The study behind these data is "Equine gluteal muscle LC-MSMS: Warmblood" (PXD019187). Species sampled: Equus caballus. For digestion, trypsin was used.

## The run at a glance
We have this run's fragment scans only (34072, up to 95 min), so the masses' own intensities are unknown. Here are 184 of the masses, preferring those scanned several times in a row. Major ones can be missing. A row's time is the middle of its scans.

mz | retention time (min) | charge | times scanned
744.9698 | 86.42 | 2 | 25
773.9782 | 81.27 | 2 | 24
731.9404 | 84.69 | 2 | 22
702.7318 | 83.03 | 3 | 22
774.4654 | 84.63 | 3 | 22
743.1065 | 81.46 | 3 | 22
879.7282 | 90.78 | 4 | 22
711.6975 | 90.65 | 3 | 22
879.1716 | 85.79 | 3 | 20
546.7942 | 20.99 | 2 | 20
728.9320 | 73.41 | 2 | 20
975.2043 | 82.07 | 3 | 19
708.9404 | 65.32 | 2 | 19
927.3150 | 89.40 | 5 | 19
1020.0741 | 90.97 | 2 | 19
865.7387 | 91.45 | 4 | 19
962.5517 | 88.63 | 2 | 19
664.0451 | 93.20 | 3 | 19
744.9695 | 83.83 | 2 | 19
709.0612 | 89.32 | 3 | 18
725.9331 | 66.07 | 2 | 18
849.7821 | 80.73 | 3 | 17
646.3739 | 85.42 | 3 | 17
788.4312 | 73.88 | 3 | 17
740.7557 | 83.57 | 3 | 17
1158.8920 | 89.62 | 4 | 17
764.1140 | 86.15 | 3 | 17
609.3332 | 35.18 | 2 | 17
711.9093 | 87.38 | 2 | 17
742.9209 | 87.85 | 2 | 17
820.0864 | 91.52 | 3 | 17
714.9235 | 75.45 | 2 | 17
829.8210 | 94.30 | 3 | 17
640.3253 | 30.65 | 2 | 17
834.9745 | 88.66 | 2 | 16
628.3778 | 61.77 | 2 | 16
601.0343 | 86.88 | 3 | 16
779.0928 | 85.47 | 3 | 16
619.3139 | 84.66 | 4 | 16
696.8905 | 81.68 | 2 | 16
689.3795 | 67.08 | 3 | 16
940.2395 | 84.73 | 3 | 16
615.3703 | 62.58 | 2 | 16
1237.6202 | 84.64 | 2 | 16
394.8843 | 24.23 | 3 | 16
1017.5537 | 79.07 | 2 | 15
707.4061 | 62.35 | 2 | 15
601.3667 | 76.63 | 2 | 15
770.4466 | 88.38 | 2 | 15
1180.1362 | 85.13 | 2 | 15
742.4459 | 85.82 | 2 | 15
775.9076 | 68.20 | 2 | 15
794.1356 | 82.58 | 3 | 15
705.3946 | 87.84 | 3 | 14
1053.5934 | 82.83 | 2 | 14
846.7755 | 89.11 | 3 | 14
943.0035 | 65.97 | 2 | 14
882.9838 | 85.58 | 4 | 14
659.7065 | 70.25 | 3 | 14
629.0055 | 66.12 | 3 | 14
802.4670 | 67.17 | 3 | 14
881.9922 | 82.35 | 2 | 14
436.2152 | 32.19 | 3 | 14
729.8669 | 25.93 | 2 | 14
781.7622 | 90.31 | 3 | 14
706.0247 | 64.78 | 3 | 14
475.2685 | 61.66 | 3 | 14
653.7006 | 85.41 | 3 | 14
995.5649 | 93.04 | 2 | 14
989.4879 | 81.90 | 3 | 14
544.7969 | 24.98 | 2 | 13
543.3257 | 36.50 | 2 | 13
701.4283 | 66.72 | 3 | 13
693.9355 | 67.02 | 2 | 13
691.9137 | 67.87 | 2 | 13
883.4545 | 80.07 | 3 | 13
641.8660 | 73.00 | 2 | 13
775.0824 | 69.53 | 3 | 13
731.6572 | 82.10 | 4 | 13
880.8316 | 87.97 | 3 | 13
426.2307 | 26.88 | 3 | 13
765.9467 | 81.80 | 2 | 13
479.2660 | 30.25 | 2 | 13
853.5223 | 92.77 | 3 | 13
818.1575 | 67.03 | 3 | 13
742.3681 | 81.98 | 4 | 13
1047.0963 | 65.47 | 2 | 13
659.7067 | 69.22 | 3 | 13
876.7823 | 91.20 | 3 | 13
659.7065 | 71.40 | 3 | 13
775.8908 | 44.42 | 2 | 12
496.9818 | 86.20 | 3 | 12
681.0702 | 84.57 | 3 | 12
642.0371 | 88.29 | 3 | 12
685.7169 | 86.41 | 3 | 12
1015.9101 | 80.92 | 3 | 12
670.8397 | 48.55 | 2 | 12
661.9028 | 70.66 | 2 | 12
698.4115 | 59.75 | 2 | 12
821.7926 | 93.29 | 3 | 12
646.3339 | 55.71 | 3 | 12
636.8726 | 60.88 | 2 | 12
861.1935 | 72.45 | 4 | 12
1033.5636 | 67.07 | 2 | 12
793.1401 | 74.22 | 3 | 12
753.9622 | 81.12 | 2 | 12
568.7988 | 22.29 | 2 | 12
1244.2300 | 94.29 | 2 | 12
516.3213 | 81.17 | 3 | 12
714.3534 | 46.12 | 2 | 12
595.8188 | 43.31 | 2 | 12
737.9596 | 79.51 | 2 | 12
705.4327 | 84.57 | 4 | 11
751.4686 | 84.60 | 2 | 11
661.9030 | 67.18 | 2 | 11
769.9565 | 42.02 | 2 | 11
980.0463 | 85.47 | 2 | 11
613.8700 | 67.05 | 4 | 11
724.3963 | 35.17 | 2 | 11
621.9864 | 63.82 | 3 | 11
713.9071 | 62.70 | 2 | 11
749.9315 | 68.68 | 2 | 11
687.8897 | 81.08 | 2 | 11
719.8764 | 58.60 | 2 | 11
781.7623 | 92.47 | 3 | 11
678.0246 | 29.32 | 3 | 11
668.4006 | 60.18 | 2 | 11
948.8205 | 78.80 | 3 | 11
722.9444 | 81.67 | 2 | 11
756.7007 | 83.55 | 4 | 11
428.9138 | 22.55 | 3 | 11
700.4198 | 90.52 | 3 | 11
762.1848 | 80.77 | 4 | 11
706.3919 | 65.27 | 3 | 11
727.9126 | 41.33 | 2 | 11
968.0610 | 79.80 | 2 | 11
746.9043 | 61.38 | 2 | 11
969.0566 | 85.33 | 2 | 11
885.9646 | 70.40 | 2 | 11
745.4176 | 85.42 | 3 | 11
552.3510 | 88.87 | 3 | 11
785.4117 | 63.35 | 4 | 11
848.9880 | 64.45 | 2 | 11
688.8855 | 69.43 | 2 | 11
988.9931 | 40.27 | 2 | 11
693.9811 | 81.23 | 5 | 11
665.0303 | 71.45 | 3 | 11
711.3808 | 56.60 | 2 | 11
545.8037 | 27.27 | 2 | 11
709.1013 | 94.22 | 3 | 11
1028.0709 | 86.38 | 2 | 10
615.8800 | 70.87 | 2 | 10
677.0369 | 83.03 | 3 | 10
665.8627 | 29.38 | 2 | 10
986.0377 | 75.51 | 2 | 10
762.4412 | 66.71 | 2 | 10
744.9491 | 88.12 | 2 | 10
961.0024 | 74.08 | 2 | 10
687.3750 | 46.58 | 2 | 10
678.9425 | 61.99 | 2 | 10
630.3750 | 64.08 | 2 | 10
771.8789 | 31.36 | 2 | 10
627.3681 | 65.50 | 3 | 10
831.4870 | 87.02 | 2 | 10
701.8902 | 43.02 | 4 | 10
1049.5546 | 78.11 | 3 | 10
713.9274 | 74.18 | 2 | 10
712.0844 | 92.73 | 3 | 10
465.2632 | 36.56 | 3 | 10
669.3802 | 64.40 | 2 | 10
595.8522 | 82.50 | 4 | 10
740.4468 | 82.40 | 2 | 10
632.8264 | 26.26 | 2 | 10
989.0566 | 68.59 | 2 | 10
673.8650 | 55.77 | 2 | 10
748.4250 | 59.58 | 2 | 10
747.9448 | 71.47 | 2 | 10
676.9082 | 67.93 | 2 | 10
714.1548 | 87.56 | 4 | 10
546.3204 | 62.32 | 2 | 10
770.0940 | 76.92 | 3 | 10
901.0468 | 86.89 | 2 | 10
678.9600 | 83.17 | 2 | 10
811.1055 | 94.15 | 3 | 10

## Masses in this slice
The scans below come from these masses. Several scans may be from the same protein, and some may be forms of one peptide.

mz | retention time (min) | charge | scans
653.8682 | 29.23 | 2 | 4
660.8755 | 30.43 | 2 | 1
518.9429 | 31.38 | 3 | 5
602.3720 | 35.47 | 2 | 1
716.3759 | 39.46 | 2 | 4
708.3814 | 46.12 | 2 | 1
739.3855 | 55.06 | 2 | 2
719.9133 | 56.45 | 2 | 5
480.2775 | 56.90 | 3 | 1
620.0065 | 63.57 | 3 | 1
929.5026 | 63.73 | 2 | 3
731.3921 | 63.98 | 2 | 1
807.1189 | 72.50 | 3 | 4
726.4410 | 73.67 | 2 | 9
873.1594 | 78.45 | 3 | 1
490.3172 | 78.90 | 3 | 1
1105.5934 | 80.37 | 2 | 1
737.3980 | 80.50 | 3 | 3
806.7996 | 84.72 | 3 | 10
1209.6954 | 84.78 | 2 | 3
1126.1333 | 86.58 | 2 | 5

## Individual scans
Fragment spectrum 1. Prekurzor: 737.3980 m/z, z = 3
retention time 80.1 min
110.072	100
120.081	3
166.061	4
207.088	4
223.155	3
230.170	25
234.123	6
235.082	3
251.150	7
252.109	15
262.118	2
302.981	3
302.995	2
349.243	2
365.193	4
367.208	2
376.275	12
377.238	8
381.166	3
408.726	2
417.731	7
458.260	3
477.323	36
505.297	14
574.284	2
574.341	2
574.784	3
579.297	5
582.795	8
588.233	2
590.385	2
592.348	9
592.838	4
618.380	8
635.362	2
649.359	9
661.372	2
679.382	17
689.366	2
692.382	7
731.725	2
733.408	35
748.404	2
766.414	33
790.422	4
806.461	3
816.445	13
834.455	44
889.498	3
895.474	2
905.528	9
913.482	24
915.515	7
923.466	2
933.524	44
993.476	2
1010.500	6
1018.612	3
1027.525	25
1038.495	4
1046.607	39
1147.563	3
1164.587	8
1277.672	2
Fragment matches: 110.072 -> imm H | 120.081 -> imm F | 223.155 -> internal LH-CO | 230.170 -> tag ion | 234.123 -> internal NF-CO | 251.150 -> internal LH | 252.109 -> internal HN | 262.118 -> internal NF | 349.243 -> a1 | 365.193 -> internal LHN | 376.275 -> y1 | 377.238 -> b1 | 477.323 -> y2 | 505.297 -> b2 | 574.284 -> y8-NH3²⁺ | 574.341 -> y3-H2O | 574.784 -> y8-NH3²⁺ M+1 | 582.795 -> y8²⁺ | 590.385 -> a3 | 592.348 -> y3 | 618.380 -> b3 | 649.359 -> b9²⁺ | 661.372 -> y4-H2O | 679.382 -> y4 | 731.725 -> prec-NH3³⁺ | 733.408 -> b4 | 748.404 -> y5-H2O | 766.414 -> y5 | 806.461 -> a5 | 816.445 -> b5-H2O | 834.455 -> b5 | 895.474 -> y6-H2O | 905.528 -> a6 | 913.482 -> y6 | 915.515 -> b6-H2O | 933.524 -> b6 | 1010.500 -> y7-NH3 | 1018.612 -> a7 | 1027.525 -> y7 | 1046.607 -> b7 | 1147.563 -> y8-NH3 | 1164.587 -> y8 | 1277.672 -> y9
Assignment: [+229.1629]-FQLDTVLHNFSSDTK[+229.1629] 99%

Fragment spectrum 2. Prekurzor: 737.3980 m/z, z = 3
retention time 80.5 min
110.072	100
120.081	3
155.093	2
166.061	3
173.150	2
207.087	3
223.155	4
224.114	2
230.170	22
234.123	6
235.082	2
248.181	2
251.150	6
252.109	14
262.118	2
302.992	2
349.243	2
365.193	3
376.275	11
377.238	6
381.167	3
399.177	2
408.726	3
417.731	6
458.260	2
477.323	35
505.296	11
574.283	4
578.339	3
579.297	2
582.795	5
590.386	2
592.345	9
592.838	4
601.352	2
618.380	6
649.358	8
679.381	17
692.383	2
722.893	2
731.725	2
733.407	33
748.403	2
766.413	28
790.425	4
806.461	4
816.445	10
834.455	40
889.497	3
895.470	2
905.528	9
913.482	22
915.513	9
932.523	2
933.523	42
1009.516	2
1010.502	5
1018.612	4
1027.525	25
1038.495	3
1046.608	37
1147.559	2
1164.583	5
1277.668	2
Same precursor as scan 1 and at about the same time. Recurring here: scan 1's y3, y4, y5, y6, y7, y8, y8²⁺ and y9.
Fragment matches: 110.072 -> imm H | 120.081 -> imm F | 223.155 -> internal LH-CO | 224.114 -> internal HN-CO | 230.170 -> tag ion | 234.123 -> internal NF-CO | 251.150 -> internal LH | 252.109 -> internal HN | 262.118 -> internal NF | 349.243 -> a1 | 365.193 -> internal LHN | 376.275 -> y1 | 377.238 -> b1 | 399.177 -> internal HNF | 477.323 -> y2 | 505.296 -> b2 | 574.283 -> y8-NH3²⁺ | 582.795 -> y8²⁺ | 590.386 -> a3 | 592.345 -> y3 | 601.352 -> b3-NH3 | 618.380 -> b3 | 649.358 -> b9²⁺ | 679.381 -> y4 | 722.893 -> b10²⁺ | 731.725 -> prec-NH3³⁺ | 733.407 -> b4 | 748.403 -> y5-H2O | 766.413 -> y5 | 806.461 -> a5 | 816.445 -> b5-H2O | 834.455 -> b5 | 895.470 -> y6-H2O | 905.528 -> a6 | 913.482 -> y6 | 915.513 -> b6-H2O | 933.523 -> b6 | 1009.516 -> y7-H2O | 1010.502 -> y7-NH3 | 1018.612 -> a7 | 1027.525 -> y7 | 1046.608 -> b7 | 1147.559 -> y8-NH3 | 1164.583 -> y8 | 1277.668 -> y9
Assignment: [+229.1629]-FQLDTVLHNFSSDTK[+229.1629] 99%

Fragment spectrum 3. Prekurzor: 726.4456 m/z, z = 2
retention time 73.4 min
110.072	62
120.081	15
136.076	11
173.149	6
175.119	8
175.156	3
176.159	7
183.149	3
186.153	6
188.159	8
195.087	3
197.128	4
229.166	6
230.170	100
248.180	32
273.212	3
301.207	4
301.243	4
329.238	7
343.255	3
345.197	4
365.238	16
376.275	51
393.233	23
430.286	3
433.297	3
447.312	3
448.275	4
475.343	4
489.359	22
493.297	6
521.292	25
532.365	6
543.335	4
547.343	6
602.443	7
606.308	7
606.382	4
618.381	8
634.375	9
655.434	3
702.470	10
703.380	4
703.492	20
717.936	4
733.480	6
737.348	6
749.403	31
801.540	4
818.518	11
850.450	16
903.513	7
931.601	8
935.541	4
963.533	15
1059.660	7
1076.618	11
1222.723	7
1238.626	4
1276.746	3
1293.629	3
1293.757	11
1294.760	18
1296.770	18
Fragment matches: 136.076 -> imm Y | 230.170 -> tag ion | 365.238 -> a1 | 376.275 -> y1 | 393.233 -> b1 | 489.359 -> y2 | 493.297 -> a2 | 521.292 -> b2 | 602.443 -> y3 | 606.382 -> a3 | 634.375 -> b3 | 703.492 -> y4 | 717.936 -> prec-NH3²⁺ | 749.403 -> b4 | 818.518 -> y5 | 850.450 -> b5 | 931.601 -> y6 | 935.541 -> a6 | 963.533 -> b6 | 1059.660 -> y7 | 1076.618 -> b7
Assignment: [+229.1629]-YQLDTLLK[+229.1629] 99%

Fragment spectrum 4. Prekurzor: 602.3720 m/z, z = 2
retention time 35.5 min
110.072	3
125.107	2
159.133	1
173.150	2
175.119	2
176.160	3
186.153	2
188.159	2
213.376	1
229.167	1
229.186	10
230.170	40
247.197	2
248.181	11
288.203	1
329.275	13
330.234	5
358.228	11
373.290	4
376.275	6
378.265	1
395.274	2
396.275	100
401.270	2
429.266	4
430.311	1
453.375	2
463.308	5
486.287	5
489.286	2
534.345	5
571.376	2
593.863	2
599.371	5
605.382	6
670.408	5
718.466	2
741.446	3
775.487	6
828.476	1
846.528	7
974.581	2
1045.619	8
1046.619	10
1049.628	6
Fragment matches: 230.170 -> tag ion | 330.234 -> a1 | 358.228 -> b1 | 376.275 -> y1 | 401.270 -> a2 | 429.266 -> b2 | 463.308 -> y2 | 486.287 -> b3 | 534.345 -> y3 | 571.376 -> a4 | 593.863 -> prec-NH3²⁺ | 599.371 -> b4 | 605.382 -> y4 | 670.408 -> b5 | 718.466 -> y5 | 741.446 -> b6 | 775.487 -> y6 | 828.476 -> b7 | 846.528 -> y7
Assignment: [+229.1629]-QAGLAASK[+229.1629] 99%

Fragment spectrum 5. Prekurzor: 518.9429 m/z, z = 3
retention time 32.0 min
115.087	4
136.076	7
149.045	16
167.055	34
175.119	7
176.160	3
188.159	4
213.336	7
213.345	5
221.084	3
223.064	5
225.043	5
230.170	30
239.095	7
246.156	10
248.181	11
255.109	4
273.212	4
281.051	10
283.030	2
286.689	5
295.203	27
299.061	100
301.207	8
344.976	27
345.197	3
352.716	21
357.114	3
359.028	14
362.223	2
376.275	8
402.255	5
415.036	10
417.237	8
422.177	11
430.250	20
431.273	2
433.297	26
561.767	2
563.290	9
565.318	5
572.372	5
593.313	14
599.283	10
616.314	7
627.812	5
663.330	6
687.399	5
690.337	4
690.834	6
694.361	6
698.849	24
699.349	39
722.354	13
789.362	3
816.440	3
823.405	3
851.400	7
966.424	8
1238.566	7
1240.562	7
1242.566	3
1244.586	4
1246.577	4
Fragment matches: 136.076 -> imm Y | 230.170 -> tag ion | 273.212 -> a1 | 286.689 -> y3-NH3²⁺ | 295.203 -> y3²⁺ | 301.207 -> b1 | 352.716 -> y4²⁺ | 376.275 -> y1 | 402.255 -> a2 | 417.237 -> y5²⁺ | 430.250 -> b2 | 433.297 -> y2 | 561.767 -> b7²⁺ | 563.290 -> y7²⁺ | 565.318 -> a3 | 572.372 -> y3-NH3 | 593.313 -> b3 | 627.812 -> y8²⁺ | 687.399 -> y4-NH3 | 694.361 -> a4 | 722.354 -> b4 | 816.440 -> y5-NH3 | 823.405 -> a5 | 851.400 -> b5 | 966.424 -> b6
Assignment: [+229.1629]-AEYEEDRGK[+229.1629] 99%

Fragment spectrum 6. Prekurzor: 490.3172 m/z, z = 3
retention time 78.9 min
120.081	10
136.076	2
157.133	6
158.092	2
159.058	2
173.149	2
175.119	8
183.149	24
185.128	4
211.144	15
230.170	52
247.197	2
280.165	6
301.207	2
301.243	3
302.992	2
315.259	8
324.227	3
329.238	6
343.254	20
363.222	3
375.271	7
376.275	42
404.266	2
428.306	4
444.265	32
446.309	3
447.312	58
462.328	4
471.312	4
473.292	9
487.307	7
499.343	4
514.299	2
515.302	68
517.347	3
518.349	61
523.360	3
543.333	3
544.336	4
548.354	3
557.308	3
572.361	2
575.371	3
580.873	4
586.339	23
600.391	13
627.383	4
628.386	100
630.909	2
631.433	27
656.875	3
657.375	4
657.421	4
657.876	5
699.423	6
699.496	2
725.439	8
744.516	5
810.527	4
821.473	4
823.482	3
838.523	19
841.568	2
Fragment matches: 157.133 -> internal AI-CO | 183.149 -> internal IP-CO | 185.128 -> internal AI | 211.144 -> internal IP | 230.170 -> tag ion | 301.243 -> a1 | 324.227 -> internal IPL | 329.238 -> b1 | 376.275 -> y1 | 444.265 -> b2 | 447.312 -> y2 | 487.307 -> a3 | 515.302 -> b3 | 518.349 -> y3 | 600.391 -> a4 | 628.386 -> b4 | 631.433 -> y4 | 725.439 -> b5 | 744.516 -> y5 | 810.527 -> a6 | 838.523 -> b6 | 841.568 -> y6
Assignment: [+229.1629]-VDAIPLLAAK[+229.1629] 99%

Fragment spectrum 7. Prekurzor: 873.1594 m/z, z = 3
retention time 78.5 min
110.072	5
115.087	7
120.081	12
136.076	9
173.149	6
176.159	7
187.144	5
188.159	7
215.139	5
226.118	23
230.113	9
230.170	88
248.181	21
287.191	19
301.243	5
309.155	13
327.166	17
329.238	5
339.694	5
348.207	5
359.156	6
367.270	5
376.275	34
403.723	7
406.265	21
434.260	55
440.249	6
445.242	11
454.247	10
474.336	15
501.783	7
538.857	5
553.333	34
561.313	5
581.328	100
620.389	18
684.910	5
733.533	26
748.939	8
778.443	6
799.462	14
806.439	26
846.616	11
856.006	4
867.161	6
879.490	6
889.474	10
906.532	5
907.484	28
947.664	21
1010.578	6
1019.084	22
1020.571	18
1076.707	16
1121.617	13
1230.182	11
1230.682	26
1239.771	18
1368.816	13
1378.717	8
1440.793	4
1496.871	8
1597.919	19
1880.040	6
Fragment matches: 120.081 -> imm F | 136.076 -> imm Y | 187.144 -> internal TI-CO | 215.139 -> internal TI | 226.118 -> internal PQ | 230.113 -> internal QT | 230.170 -> tag ion | 287.191 -> b1 | 309.155 -> internal PQT-H2O | 327.166 -> internal PQT | 359.156 -> internal TQE | 367.270 -> y2²⁺ | 376.275 -> y1 | 406.265 -> a2 | 434.260 -> b2 | 440.249 -> internal PQTI | 474.336 -> y4²⁺ | 538.857 -> y5²⁺ | 553.333 -> a3 | 581.328 -> b3 | 620.389 -> y6²⁺ | 684.910 -> y7²⁺ | 733.533 -> y2 | 748.939 -> y8²⁺ | 778.443 -> a5 | 799.462 -> y9²⁺ | 806.439 -> b5 | 846.616 -> y3 | 856.006 -> y10²⁺ | 867.161 -> prec-H2O³⁺ | 879.490 -> a6 | 889.474 -> b6-H2O | 906.532 -> y11²⁺ | 907.484 -> b6 | 947.664 -> y4 | 1010.578 -> y13-NH3²⁺ | 1019.084 -> y13²⁺ | 1020.571 -> b7 | 1076.707 -> y5 | 1121.617 -> b8 | 1239.771 -> y6 | 1368.816 -> y7 | 1378.717 -> b10 | 1496.871 -> y8 | 1597.919 -> y9
Assignment: [+229.1629]-GFFPQTITQEYETIK[+229.1629]K[+229.1629] 99%

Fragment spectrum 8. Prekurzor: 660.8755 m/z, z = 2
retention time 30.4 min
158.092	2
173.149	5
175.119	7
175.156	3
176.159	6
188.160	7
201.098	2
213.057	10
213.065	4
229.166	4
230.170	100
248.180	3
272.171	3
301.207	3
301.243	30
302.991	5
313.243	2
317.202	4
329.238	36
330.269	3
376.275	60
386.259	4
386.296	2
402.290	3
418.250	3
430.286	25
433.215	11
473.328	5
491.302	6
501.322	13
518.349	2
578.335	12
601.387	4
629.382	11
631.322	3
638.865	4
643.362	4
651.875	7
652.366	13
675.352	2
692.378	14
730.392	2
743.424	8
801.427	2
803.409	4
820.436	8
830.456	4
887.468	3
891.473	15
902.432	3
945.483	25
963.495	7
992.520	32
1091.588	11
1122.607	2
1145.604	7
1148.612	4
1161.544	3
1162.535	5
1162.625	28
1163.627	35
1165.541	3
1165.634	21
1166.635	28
Fragment matches: 230.170 -> tag ion | 301.243 -> a1 | 329.238 -> b1 | 376.275 -> y1 | 402.290 -> a2 | 430.286 -> b2 | 473.328 -> a3 | 491.302 -> y2 | 501.322 -> b3 | 578.335 -> y3 | 601.387 -> a4 | 629.382 -> b4 | 651.875 -> prec-H2O²⁺ | 652.366 -> prec-NH3²⁺ | 675.352 -> y4-NH3 | 692.378 -> y4 | 743.424 -> b5 | 803.409 -> y5-NH3 | 820.436 -> y5 | 830.456 -> b6 | 891.473 -> y6 | 945.483 -> b7 | 992.520 -> y7
Assignment: [+229.1629]-VTAQNSDK[+229.1629] 99%

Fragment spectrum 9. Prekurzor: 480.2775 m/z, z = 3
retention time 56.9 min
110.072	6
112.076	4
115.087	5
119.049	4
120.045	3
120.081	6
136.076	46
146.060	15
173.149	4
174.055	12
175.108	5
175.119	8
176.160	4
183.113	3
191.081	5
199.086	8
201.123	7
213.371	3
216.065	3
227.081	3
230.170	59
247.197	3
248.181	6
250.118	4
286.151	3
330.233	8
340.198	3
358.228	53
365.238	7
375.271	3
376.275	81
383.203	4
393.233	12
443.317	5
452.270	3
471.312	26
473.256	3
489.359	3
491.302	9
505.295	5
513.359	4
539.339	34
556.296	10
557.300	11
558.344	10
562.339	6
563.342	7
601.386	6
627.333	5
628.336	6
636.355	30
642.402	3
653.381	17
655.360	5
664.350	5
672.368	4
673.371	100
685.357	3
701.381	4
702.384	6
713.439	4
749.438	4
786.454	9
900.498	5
Fragment matches: 136.076 -> imm Y | 183.113 -> internal LS-H2O | 201.123 -> internal LS | 230.170 -> tag ion | 330.233 -> a1 | 358.228 -> b1 | 376.275 -> y1 | 443.317 -> a2 | 471.312 -> b2 | 539.339 -> y2 | 558.344 -> b3 | 636.355 -> y3-NH3 | 653.381 -> y3 | 655.360 -> b4-H2O | 673.371 -> b4 | 749.438 -> y4-NH3 | 786.454 -> b5 | 900.498 -> b6
Assignment: [+229.1629]-QLSDLNYK[+229.1629] 99%

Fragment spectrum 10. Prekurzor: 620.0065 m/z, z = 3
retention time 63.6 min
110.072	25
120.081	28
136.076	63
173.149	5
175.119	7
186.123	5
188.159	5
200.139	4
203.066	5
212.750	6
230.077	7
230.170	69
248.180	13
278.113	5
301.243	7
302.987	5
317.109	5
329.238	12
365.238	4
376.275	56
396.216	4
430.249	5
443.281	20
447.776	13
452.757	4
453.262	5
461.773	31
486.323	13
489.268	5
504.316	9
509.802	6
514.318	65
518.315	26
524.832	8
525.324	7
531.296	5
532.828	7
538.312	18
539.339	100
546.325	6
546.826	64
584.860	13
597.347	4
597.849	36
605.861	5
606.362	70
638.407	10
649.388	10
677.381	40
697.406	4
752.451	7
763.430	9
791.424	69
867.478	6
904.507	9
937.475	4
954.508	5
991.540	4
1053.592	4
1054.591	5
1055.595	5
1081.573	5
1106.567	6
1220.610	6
Fragment matches: 136.076 -> imm Y | 203.066 -> internal SD | 230.077 -> internal DN | 230.170 -> tag ion | 278.113 -> internal YN | 301.243 -> a1 | 317.109 -> internal SDN | 329.238 -> b1 | 376.275 -> y1 | 443.281 -> b2 | 486.323 -> a3 | 514.318 -> b3 | 539.339 -> y2 | 638.407 -> y3 | 649.388 -> a4 | 677.381 -> b4 | 752.451 -> y4 | 763.430 -> a5 | 791.424 -> b5 | 867.478 -> y5 | 904.507 -> b6 | 937.475 -> y6-NH3 | 954.508 -> y6 | 991.540 -> b7 | 1106.567 -> b8 | 1220.610 -> b9
Assignment: [+229.1629]-VNAYNLSDNVYK[+229.1629] 99%

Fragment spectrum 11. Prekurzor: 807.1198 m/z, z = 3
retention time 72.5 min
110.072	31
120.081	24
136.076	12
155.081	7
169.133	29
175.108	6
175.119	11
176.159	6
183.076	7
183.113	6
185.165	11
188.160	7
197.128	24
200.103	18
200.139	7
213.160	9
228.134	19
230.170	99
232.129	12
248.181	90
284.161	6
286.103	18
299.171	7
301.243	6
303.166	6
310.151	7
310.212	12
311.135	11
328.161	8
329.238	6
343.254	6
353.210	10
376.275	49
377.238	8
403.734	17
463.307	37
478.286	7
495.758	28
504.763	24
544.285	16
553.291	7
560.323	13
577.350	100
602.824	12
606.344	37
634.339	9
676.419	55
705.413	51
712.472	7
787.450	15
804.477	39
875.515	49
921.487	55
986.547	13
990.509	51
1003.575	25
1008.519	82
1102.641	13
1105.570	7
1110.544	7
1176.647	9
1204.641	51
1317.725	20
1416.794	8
Fragment matches: 120.081 -> imm F | 169.133 -> internal PV-CO | 185.165 -> internal VL-CO | 197.128 -> internal PV | 200.103 -> internal QA | 200.139 -> internal QV-CO | 213.160 -> internal VL | 228.134 -> internal QV | 230.170 -> tag ion | 284.161 -> internal SPV | 299.171 -> internal VQA | 310.212 -> internal PVL | 328.161 -> internal QAQ | 376.275 -> y1 | 377.238 -> b1 | 463.307 -> y2 | 478.286 -> b2 | 560.323 -> y3-NH3 | 577.350 -> y3 | 606.344 -> b3 | 676.419 -> y4 | 705.413 -> b4 | 787.450 -> y5-NH3 | 804.477 -> y5 | 875.515 -> y6 | 921.487 -> b6 | 986.547 -> y7-NH3 | 990.509 -> b7-H2O | 1003.575 -> y7 | 1008.519 -> b7 | 1102.641 -> y8 | 1105.570 -> b8 | 1176.647 -> a9 | 1204.641 -> b9 | 1317.725 -> b10 | 1416.794 -> b11
Assignment: [+229.1629]-FTQVTDSPVLVQAQVNSK[+229.1629] 99%

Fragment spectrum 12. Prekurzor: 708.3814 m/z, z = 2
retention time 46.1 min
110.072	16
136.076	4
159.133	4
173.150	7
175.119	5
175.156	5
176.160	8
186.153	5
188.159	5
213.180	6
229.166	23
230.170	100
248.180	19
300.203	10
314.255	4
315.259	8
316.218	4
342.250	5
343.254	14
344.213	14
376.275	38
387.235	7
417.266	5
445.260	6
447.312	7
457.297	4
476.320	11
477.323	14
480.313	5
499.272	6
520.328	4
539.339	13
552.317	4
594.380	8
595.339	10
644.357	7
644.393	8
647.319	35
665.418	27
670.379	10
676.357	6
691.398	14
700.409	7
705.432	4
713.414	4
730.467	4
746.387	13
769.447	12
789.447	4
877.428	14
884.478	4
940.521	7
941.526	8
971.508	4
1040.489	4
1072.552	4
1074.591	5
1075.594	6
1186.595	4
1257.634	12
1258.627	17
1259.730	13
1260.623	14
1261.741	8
Fragment matches: 136.076 -> imm Y | 230.170 -> tag ion | 316.218 -> a1 | 344.213 -> b1 | 376.275 -> y1 | 417.266 -> a2 | 445.260 -> b2 | 539.339 -> y2 | 647.319 -> b4 | 670.379 -> y3 | 746.387 -> b5 | 769.447 -> y4 | 877.428 -> b6 | 884.478 -> y5 | 971.508 -> y6 | 1040.489 -> b7 | 1072.552 -> y7
Assignment: [+229.1629]-NTSDVMYK[+229.1629] 99%

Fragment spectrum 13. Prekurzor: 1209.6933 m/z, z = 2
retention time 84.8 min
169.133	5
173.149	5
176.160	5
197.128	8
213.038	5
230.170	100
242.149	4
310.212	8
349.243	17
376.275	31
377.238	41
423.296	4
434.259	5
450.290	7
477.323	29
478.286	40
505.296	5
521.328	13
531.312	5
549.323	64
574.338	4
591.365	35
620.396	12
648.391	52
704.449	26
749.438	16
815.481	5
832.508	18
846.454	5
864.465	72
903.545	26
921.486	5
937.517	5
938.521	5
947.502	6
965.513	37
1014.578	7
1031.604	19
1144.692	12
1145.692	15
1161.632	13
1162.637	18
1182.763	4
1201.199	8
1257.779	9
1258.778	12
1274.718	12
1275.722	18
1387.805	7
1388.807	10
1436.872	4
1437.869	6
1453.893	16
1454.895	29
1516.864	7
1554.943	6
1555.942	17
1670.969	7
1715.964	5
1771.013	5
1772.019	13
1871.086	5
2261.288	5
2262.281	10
Fragment matches: 169.133 -> internal PV-CO | 197.128 -> internal PV | 230.170 -> tag ion | 242.149 -> internal LQ | 310.212 -> internal PVL | 349.243 -> a1 | 376.275 -> y1 | 377.238 -> b1 | 423.296 -> internal PVLL | 450.290 -> a2 | 477.323 -> y2 | 478.286 -> b2 | 521.328 -> a3 | 531.312 -> b3-H2O | 549.323 -> b3 | 574.338 -> y3-NH3 | 591.365 -> y3 | 620.396 -> a4 | 648.391 -> b4 | 704.449 -> y4 | 749.438 -> b5 | 815.481 -> y5-NH3 | 832.508 -> y5 | 846.454 -> b6-H2O | 864.465 -> b6 | 903.545 -> y6 | 937.517 -> a7 | 938.521 -> a7 M+1 | 947.502 -> b7-H2O | 965.513 -> b7 | 1014.578 -> y7-NH3 | 1031.604 -> y7 | 1144.692 -> y8 | 1145.692 -> y8 M+1 | 1161.632 -> b9 | 1162.637 -> b9 M+1 | 1201.199 -> prec-NH3²⁺ | 1257.779 -> y9 | 1258.778 -> y9 M+1 | 1274.718 -> b10 | 1275.722 -> b10 M+1 | 1387.805 -> b11 | 1388.807 -> b11 M+1 | 1436.872 -> y11-NH3 | 1437.869 -> y11-NH3 M+1 | 1453.893 -> y11 | 1554.943 -> y12 | 1771.013 -> y14
Assignment: [+229.1629]-FTAVTDTPVLLQAQLNTK[+229.1629] 99%

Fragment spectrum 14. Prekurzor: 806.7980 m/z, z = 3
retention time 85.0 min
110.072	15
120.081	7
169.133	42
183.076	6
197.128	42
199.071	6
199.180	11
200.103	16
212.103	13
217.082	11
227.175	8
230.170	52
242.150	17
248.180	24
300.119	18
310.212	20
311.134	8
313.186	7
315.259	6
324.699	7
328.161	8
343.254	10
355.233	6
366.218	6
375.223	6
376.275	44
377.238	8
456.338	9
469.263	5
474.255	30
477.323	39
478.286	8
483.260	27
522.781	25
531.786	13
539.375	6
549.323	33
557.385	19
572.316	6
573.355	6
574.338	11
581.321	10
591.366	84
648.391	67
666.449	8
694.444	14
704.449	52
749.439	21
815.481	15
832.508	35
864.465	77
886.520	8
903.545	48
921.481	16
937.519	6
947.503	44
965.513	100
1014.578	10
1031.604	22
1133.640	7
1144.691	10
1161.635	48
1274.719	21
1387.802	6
The same neutral mass as scan 13, in a different charge state and at about the same time. The peaks in common include that scan's y1, y2, y3, y4, y5, y6, y7 and y8.
Fragment matches: 120.081 -> imm F | 169.133 -> internal PV-CO | 197.128 -> internal PV | 199.071 -> internal TD-H2O | 199.180 -> internal LL-CO | 200.103 -> internal QA | 217.082 -> internal TD | 227.175 -> internal LL | 230.170 -> tag ion | 242.150 -> internal LQ | 310.212 -> internal PVL | 313.186 -> internal LQA | 328.161 -> internal QAQ | 355.233 -> internal LLQ | 376.275 -> y1 | 377.238 -> b1 | 477.323 -> y2 | 478.286 -> b2 | 549.323 -> b3 | 573.355 -> y3-H2O | 574.338 -> y3-NH3 | 591.366 -> y3 | 648.391 -> b4 | 704.449 -> y4 | 749.439 -> b5 | 815.481 -> y5-NH3 | 832.508 -> y5 | 864.465 -> b6 | 886.520 -> y6-NH3 | 903.545 -> y6 | 937.519 -> a7 | 947.503 -> b7-H2O | 965.513 -> b7 | 1014.578 -> y7-NH3 | 1031.604 -> y7 | 1133.640 -> a9 | 1144.691 -> y8 | 1161.635 -> b9 | 1274.719 -> b10 | 1387.802 -> b11
Assignment: [+229.1629]-FTAVTDTPVLLQAQLNTK[+229.1629] 99%

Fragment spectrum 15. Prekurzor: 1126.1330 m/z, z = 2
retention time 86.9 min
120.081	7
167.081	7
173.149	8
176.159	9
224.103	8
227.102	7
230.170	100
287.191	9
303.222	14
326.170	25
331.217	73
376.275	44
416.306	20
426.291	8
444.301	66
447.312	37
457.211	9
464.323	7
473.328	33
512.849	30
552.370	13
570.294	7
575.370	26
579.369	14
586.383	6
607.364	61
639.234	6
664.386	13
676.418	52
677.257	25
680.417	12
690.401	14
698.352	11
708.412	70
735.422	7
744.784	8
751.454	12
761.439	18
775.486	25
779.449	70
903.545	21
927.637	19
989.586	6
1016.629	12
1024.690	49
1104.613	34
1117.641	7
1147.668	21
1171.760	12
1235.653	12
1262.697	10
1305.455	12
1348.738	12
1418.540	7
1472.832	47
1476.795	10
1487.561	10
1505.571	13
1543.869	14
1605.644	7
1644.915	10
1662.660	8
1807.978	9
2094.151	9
Fragment matches: 230.170 -> tag ion | 303.222 -> a1 | 326.170 -> internal PLD | 331.217 -> b1 | 376.275 -> y1 | 416.306 -> a2 | 426.291 -> b2-H2O | 444.301 -> b2 | 447.312 -> y2 | 457.211 -> internal PLDM | 570.294 -> internal PLDML | 575.370 -> y3 | 579.369 -> a3 | 607.364 -> b3 | 676.418 -> y4 | 680.417 -> a4 | 690.401 -> b4-H2O | 698.352 -> internal PLDMLQ | 708.412 -> b4 | 751.454 -> a5 | 761.439 -> b5-H2O | 775.486 -> y5 | 779.449 -> b5 | 903.545 -> y6 | 989.586 -> b7 | 1016.629 -> y7 | 1104.613 -> b8 | 1147.668 -> y8 | 1235.653 -> b9 | 1262.697 -> y9 | 1348.738 -> b10 | 1472.832 -> y11 | 1476.795 -> b11 | 1543.869 -> y12 | 1644.915 -> y13 | 1807.978 -> y14
Assignment: [+229.1629]-TIYTAPLDMLQVTQAK[+229.1629] 99%

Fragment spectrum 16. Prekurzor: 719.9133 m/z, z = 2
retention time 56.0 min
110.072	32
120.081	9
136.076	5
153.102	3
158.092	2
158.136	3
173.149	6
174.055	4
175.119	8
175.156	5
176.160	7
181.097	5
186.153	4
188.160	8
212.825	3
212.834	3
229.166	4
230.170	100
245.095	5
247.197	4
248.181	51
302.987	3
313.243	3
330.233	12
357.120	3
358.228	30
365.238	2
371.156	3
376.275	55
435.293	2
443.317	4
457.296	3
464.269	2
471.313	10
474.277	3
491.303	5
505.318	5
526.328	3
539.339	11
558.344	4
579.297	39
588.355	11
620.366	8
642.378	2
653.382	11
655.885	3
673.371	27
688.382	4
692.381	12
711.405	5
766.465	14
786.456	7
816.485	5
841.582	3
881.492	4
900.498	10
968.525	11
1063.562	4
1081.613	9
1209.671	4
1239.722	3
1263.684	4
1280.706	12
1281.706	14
The same neutral mass as scan 9, at another charge. Recurring here: scan 9's b2, b3, b4, b5, b6, y1, y2 and y3.
Fragment matches: 136.076 -> imm Y | 230.170 -> tag ion | 330.233 -> a1 | 358.228 -> b1 | 376.275 -> y1 | 443.317 -> a2 | 471.313 -> b2 | 539.339 -> y2 | 558.344 -> b3 | 653.382 -> y3 | 673.371 -> b4 | 711.405 -> prec-NH3²⁺ | 766.465 -> y4 | 786.456 -> b5 | 881.492 -> y5 | 900.498 -> b6 | 968.525 -> y6 | 1063.562 -> b7 | 1081.613 -> y7
Assignment: [+229.1629]-QLSDLNYK[+229.1629] 99%

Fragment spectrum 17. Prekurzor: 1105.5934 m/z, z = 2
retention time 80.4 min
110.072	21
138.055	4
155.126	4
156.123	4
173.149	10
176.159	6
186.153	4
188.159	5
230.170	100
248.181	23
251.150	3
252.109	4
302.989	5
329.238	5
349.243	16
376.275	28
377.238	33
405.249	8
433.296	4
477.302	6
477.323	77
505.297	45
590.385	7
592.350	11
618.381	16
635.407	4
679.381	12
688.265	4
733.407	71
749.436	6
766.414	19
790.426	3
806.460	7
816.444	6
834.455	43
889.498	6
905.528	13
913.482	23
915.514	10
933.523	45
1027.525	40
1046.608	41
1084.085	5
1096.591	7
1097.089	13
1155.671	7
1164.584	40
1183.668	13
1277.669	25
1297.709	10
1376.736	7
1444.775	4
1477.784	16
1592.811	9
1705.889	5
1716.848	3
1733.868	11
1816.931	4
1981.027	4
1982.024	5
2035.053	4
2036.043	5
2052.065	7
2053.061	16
The same neutral mass as scan 1, in a different charge state and at about the same time. The peaks in common include that scan's y2, y3, y4, y5, y6, y7, y8 and y9.
Fragment matches: 110.072 -> imm H | 230.170 -> tag ion | 251.150 -> internal LH | 252.109 -> internal HN | 349.243 -> a1 | 376.275 -> y1 | 377.238 -> b1 | 477.302 -> a2 | 477.323 -> y2 | 505.297 -> b2 | 590.385 -> a3 | 592.350 -> y3 | 618.381 -> b3 | 679.381 -> y4 | 733.407 -> b4 | 766.414 -> y5 | 806.460 -> a5 | 816.444 -> b5-H2O | 834.455 -> b5 | 905.528 -> a6 | 913.482 -> y6 | 915.514 -> b6-H2O | 933.523 -> b6 | 1027.525 -> y7 | 1046.608 -> b7 | 1096.591 -> prec-H2O²⁺ | 1097.089 -> prec-NH3²⁺ | 1155.671 -> a8 | 1164.584 -> y8 | 1183.668 -> b8 | 1277.669 -> y9 | 1297.709 -> b9 | 1376.736 -> y10 | 1444.775 -> b10 | 1477.784 -> y11 | 1592.811 -> y12 | 1705.889 -> y13 | 1716.848 -> b13-NH3 | 1733.868 -> b13
Assignment: [+229.1629]-FQLDTVLHNFSSDTK[+229.1629] 99%

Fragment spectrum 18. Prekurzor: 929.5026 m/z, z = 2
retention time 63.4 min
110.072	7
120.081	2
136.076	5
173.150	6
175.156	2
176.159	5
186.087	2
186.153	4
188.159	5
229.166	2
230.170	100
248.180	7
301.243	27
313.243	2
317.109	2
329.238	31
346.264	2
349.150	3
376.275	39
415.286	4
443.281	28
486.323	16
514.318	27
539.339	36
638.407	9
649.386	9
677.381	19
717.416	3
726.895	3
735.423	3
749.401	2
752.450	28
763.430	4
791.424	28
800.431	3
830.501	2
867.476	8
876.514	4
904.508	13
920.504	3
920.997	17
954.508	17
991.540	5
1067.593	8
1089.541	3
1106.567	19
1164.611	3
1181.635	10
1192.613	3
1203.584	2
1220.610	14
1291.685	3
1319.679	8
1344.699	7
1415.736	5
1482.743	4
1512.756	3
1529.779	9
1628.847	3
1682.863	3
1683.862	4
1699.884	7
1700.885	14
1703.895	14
Same neutral mass as scan 10, in a different charge state and at about the same time. Recurring here: that scan's b8, b9, y1, y2, y3, y4, y5 and y6.
Fragment matches: 136.076 -> imm Y | 186.087 -> internal NA | 230.170 -> tag ion | 301.243 -> a1 | 317.109 -> internal SDN | 329.238 -> b1 | 349.150 -> internal NAY | 376.275 -> y1 | 415.286 -> a2 | 443.281 -> b2 | 486.323 -> a3 | 514.318 -> b3 | 539.339 -> y2 | 638.407 -> y3 | 649.386 -> a4 | 677.381 -> b4 | 735.423 -> y4-NH3 | 752.450 -> y4 | 763.430 -> a5 | 791.424 -> b5 | 867.476 -> y5 | 876.514 -> a6 | 904.508 -> b6 | 920.504 -> prec-H2O²⁺ | 920.997 -> prec-NH3²⁺ | 954.508 -> y6 | 991.540 -> b7 | 1067.593 -> y7 | 1089.541 -> b8-NH3 | 1106.567 -> b8 | 1164.611 -> y8-NH3 | 1181.635 -> y8 | 1192.613 -> a9 | 1203.584 -> b9-NH3 | 1220.610 -> b9 | 1291.685 -> a10 | 1319.679 -> b10 | 1344.699 -> y9 | 1415.736 -> y10 | 1482.743 -> b11 | 1512.756 -> y11-NH3 | 1529.779 -> y11
Assignment: [+229.1629]-VNAYNLSDNVYK[+229.1629] 99%

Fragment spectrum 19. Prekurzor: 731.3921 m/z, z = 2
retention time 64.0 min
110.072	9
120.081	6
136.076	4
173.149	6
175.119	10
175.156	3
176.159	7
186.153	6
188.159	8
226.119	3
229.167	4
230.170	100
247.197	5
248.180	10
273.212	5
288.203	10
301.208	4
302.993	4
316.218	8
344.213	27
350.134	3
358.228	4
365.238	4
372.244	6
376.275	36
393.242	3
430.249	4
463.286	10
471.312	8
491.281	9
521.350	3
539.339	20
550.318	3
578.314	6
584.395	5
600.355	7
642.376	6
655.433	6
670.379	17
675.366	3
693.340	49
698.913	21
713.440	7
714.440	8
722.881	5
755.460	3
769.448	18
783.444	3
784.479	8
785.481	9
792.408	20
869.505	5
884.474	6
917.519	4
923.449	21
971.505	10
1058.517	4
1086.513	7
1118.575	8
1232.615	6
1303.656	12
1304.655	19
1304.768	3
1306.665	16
Fragment matches: 120.081 -> imm F | 136.076 -> imm Y | 230.170 -> tag ion | 316.218 -> a1 | 344.213 -> b1 | 350.134 -> internal FSD | 376.275 -> y1 | 463.286 -> a2 | 491.281 -> b2 | 539.339 -> y2 | 550.318 -> a3 | 578.314 -> b3 | 670.379 -> y3 | 693.340 -> b4 | 722.881 -> prec-NH3²⁺ | 769.448 -> y4 | 792.408 -> b5 | 884.474 -> y5 | 923.449 -> b6 | 971.505 -> y6 | 1058.517 -> a7 | 1086.513 -> b7 | 1118.575 -> y7
Assignment: [+229.1629]-NFSDVMYK[+229.1629] 99%

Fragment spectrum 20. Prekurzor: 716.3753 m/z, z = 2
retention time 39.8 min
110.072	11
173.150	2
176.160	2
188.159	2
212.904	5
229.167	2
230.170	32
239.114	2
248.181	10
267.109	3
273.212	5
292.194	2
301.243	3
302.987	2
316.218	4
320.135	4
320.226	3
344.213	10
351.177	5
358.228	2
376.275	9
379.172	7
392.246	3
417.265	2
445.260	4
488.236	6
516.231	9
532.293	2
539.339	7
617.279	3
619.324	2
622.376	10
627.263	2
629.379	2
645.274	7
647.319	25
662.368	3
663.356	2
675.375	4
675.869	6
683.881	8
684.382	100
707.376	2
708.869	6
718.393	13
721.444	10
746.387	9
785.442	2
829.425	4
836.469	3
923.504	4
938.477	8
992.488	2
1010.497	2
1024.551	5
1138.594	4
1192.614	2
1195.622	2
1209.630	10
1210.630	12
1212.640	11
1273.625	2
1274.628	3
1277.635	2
Against scan 12, this peptide measures about 15.99 Da heavier. Shared peaks include that scan's b1, b2, b4, b5, y1 and y2. Moved by the same mass: scan 12's y4 to 785.442.
Fragment matches: 230.170 -> tag ion | 316.218 -> a1 | 344.213 -> b1 | 376.275 -> y1 | 417.265 -> a2 | 445.260 -> b2 | 532.293 -> b3 | 539.339 -> y2 | 619.324 -> a4 | 622.376 -> y3-CH4SO | 647.319 -> b4 | 684.382 -> prec-CH4SO²⁺ | 707.376 -> prec-H2O²⁺ | 718.393 -> a5 | 721.444 -> y4-CH4SO | 746.387 -> b5 | 785.442 -> y4 | 829.425 -> b6-CH4SO | 836.469 -> y5-CH4SO | 923.504 -> y6-CH4SO | 992.488 -> b7-CH4SO | 1024.551 -> y7-CH4SO
Assignment: [+229.1629]-NTSDVM[+15.9949]YK[+229.1629] 99%

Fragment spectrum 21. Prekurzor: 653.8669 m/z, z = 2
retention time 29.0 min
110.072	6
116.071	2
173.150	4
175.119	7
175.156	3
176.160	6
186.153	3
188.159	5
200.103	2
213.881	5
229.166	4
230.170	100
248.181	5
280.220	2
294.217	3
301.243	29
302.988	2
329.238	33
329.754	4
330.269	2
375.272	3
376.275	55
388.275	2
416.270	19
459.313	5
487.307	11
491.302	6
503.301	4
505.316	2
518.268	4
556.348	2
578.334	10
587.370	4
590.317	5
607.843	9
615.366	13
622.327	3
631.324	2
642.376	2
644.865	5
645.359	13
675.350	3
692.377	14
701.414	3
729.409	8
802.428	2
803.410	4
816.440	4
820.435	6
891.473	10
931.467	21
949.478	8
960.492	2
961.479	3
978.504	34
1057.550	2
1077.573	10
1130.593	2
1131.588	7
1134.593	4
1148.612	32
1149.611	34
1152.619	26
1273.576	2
Fragment matches: 200.103 -> internal AQ | 230.170 -> tag ion | 301.243 -> a1 | 329.238 -> b1 | 376.275 -> y1 | 388.275 -> a2 | 416.270 -> b2 | 459.313 -> a3 | 487.307 -> b3 | 491.302 -> y2 | 578.334 -> y3 | 587.370 -> a4 | 615.366 -> b4 | 644.865 -> prec-H2O²⁺ | 645.359 -> prec-NH3²⁺ | 675.350 -> y4-NH3 | 692.377 -> y4 | 701.414 -> a5 | 729.409 -> b5 | 802.428 -> y5-H2O | 803.410 -> y5-NH3 | 816.440 -> b6 | 820.435 -> y5 | 891.473 -> y6 | 931.467 -> b7 | 960.492 -> y7-H2O | 961.479 -> y7-NH3 | 978.504 -> y7
Assignment: [+229.1629]-VSAQNSDK[+229.1629] 99%

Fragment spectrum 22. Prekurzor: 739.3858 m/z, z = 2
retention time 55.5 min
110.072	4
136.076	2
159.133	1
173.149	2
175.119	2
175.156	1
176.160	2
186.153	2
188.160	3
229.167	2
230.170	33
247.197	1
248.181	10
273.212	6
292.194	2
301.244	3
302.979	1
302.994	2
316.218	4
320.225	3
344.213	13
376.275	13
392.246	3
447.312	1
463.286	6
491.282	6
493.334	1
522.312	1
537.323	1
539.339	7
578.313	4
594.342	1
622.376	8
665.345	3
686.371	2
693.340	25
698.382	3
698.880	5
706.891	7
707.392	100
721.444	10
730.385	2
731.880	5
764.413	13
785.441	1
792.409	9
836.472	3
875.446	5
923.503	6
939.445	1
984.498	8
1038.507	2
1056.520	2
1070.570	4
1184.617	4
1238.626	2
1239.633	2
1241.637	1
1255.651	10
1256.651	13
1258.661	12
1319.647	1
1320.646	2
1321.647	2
Against scan 19, the neutral mass is about 15.99 Da heavier. Shared peaks include scan 19's b1, b2, b3, b4, b5, y1 and y2. Shifted by that mass: scan 19's b6 to 939.445, y3 to 686.371, y4 to 785.441.
Fragment matches: 136.076 -> imm Y | 230.170 -> tag ion | 316.218 -> a1 | 344.213 -> b1 | 376.275 -> y1 | 463.286 -> a2 | 491.282 -> b2 | 522.312 -> y2-NH3 | 539.339 -> y2 | 578.313 -> b3 | 622.376 -> y3-CH4SO | 665.345 -> a4 | 686.371 -> y3 | 693.340 -> b4 | 707.392 -> prec-CH4SO²⁺ | 721.444 -> y4-CH4SO | 730.385 -> prec-H2O²⁺ | 764.413 -> a5 | 785.441 -> y4 | 792.409 -> b5 | 836.472 -> y5-CH4SO | 875.446 -> b6-CH4SO | 923.503 -> y6-CH4SO | 939.445 -> b6 | 1038.507 -> b7-CH4SO | 1070.570 -> y7-CH4SO
Assignment: [+229.1629]-NFSDVM[+15.9949]YK[+229.1629] 99%

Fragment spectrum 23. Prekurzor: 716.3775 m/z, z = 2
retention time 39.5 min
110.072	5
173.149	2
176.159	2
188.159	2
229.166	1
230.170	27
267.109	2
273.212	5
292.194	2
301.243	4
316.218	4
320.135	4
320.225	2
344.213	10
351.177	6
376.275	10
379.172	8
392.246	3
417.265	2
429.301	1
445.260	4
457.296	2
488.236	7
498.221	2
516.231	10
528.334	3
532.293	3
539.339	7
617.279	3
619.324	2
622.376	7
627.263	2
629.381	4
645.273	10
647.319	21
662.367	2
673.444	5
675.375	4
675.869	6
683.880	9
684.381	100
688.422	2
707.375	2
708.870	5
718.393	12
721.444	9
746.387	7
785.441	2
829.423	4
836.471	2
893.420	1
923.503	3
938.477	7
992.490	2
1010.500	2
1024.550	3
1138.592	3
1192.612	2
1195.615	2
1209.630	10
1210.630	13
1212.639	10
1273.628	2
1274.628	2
The same precursor as scan 20 and at about the same time. Shared peaks include that scan's b1, b2, b3, b4, b5, y1, y2 and y4.
Fragment matches: 230.170 -> tag ion | 316.218 -> a1 | 344.213 -> b1 | 376.275 -> y1 | 417.265 -> a2 | 445.260 -> b2 | 532.293 -> b3 | 539.339 -> y2 | 619.324 -> a4 | 622.376 -> y3-CH4SO | 647.319 -> b4 | 684.381 -> prec-CH4SO²⁺ | 707.375 -> prec-H2O²⁺ | 718.393 -> a5 | 721.444 -> y4-CH4SO | 746.387 -> b5 | 785.441 -> y4 | 829.423 -> b6-CH4SO | 836.471 -> y5-CH4SO | 893.420 -> b6 | 923.503 -> y6-CH4SO | 992.490 -> b7-CH4SO | 1024.550 -> y7-CH4SO
Assignment: [+229.1629]-NTSDVM[+15.9949]YK[+229.1629] 99%

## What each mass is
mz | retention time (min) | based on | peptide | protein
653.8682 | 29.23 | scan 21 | [+229.1629]-VSAQNSDK[+229.1629] | NEB
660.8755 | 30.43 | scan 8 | [+229.1629]-VTAQNSDK[+229.1629] | NEB
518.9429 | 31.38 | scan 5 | [+229.1629]-AEYEEDRGK[+229.1629] | NEB
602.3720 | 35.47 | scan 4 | [+229.1629]-QAGLAASK[+229.1629] | NEB
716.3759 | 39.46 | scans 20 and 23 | [+229.1629]-NTSDVM[+15.9949]YK[+229.1629] | NEB
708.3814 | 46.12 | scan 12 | [+229.1629]-NTSDVMYK[+229.1629] | NEB
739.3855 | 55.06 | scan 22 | [+229.1629]-NFSDVM[+15.9949]YK[+229.1629] | NEB
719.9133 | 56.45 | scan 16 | [+229.1629]-QLSDLNYK[+229.1629] | NEB
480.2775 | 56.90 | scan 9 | [+229.1629]-QLSDLNYK[+229.1629] | NEB
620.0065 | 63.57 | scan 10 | [+229.1629]-VNAYNLSDNVYK[+229.1629] | NEB
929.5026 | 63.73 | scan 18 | [+229.1629]-VNAYNLSDNVYK[+229.1629] | NEB
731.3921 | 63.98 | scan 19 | [+229.1629]-NFSDVMYK[+229.1629] | NEB
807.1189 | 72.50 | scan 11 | [+229.1629]-FTQVTDSPVLVQAQVNSK[+229.1629] | NEB
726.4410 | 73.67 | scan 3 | [+229.1629]-YQLDTLLK[+229.1629] | NEB
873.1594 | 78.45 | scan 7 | [+229.1629]-GFFPQTITQEYETIK[+229.1629]K[+229.1629] | NEB
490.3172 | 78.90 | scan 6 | [+229.1629]-VDAIPLLAAK[+229.1629] | NEB
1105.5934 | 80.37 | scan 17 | [+229.1629]-FQLDTVLHNFSSDTK[+229.1629] | NEB
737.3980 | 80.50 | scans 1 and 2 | [+229.1629]-FQLDTVLHNFSSDTK[+229.1629] | NEB
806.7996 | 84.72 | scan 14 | [+229.1629]-FTAVTDTPVLLQAQLNTK[+229.1629] | NEB
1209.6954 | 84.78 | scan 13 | [+229.1629]-FTAVTDTPVLLQAQLNTK[+229.1629] | NEB
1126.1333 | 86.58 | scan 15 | [+229.1629]-TIYTAPLDMLQVTQAK[+229.1629] | NEB

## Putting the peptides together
- Scans 1, 2, 3, 4, 5, 6, 7, 8, 9, 10, 11, 12, 13, 14, 15, 16, 17, 18, 19, 20, 21, 22 and 23: 15 peptides of Nebulin (NEB, F6U1P4). These scans cover residues 334-341, 403-417, 445-452, 456-480, 498-523, 573-582, 587-594, 651-658, 692-699, 745-762, 794-805, 834-841 and 887-902 of its 8067 residues.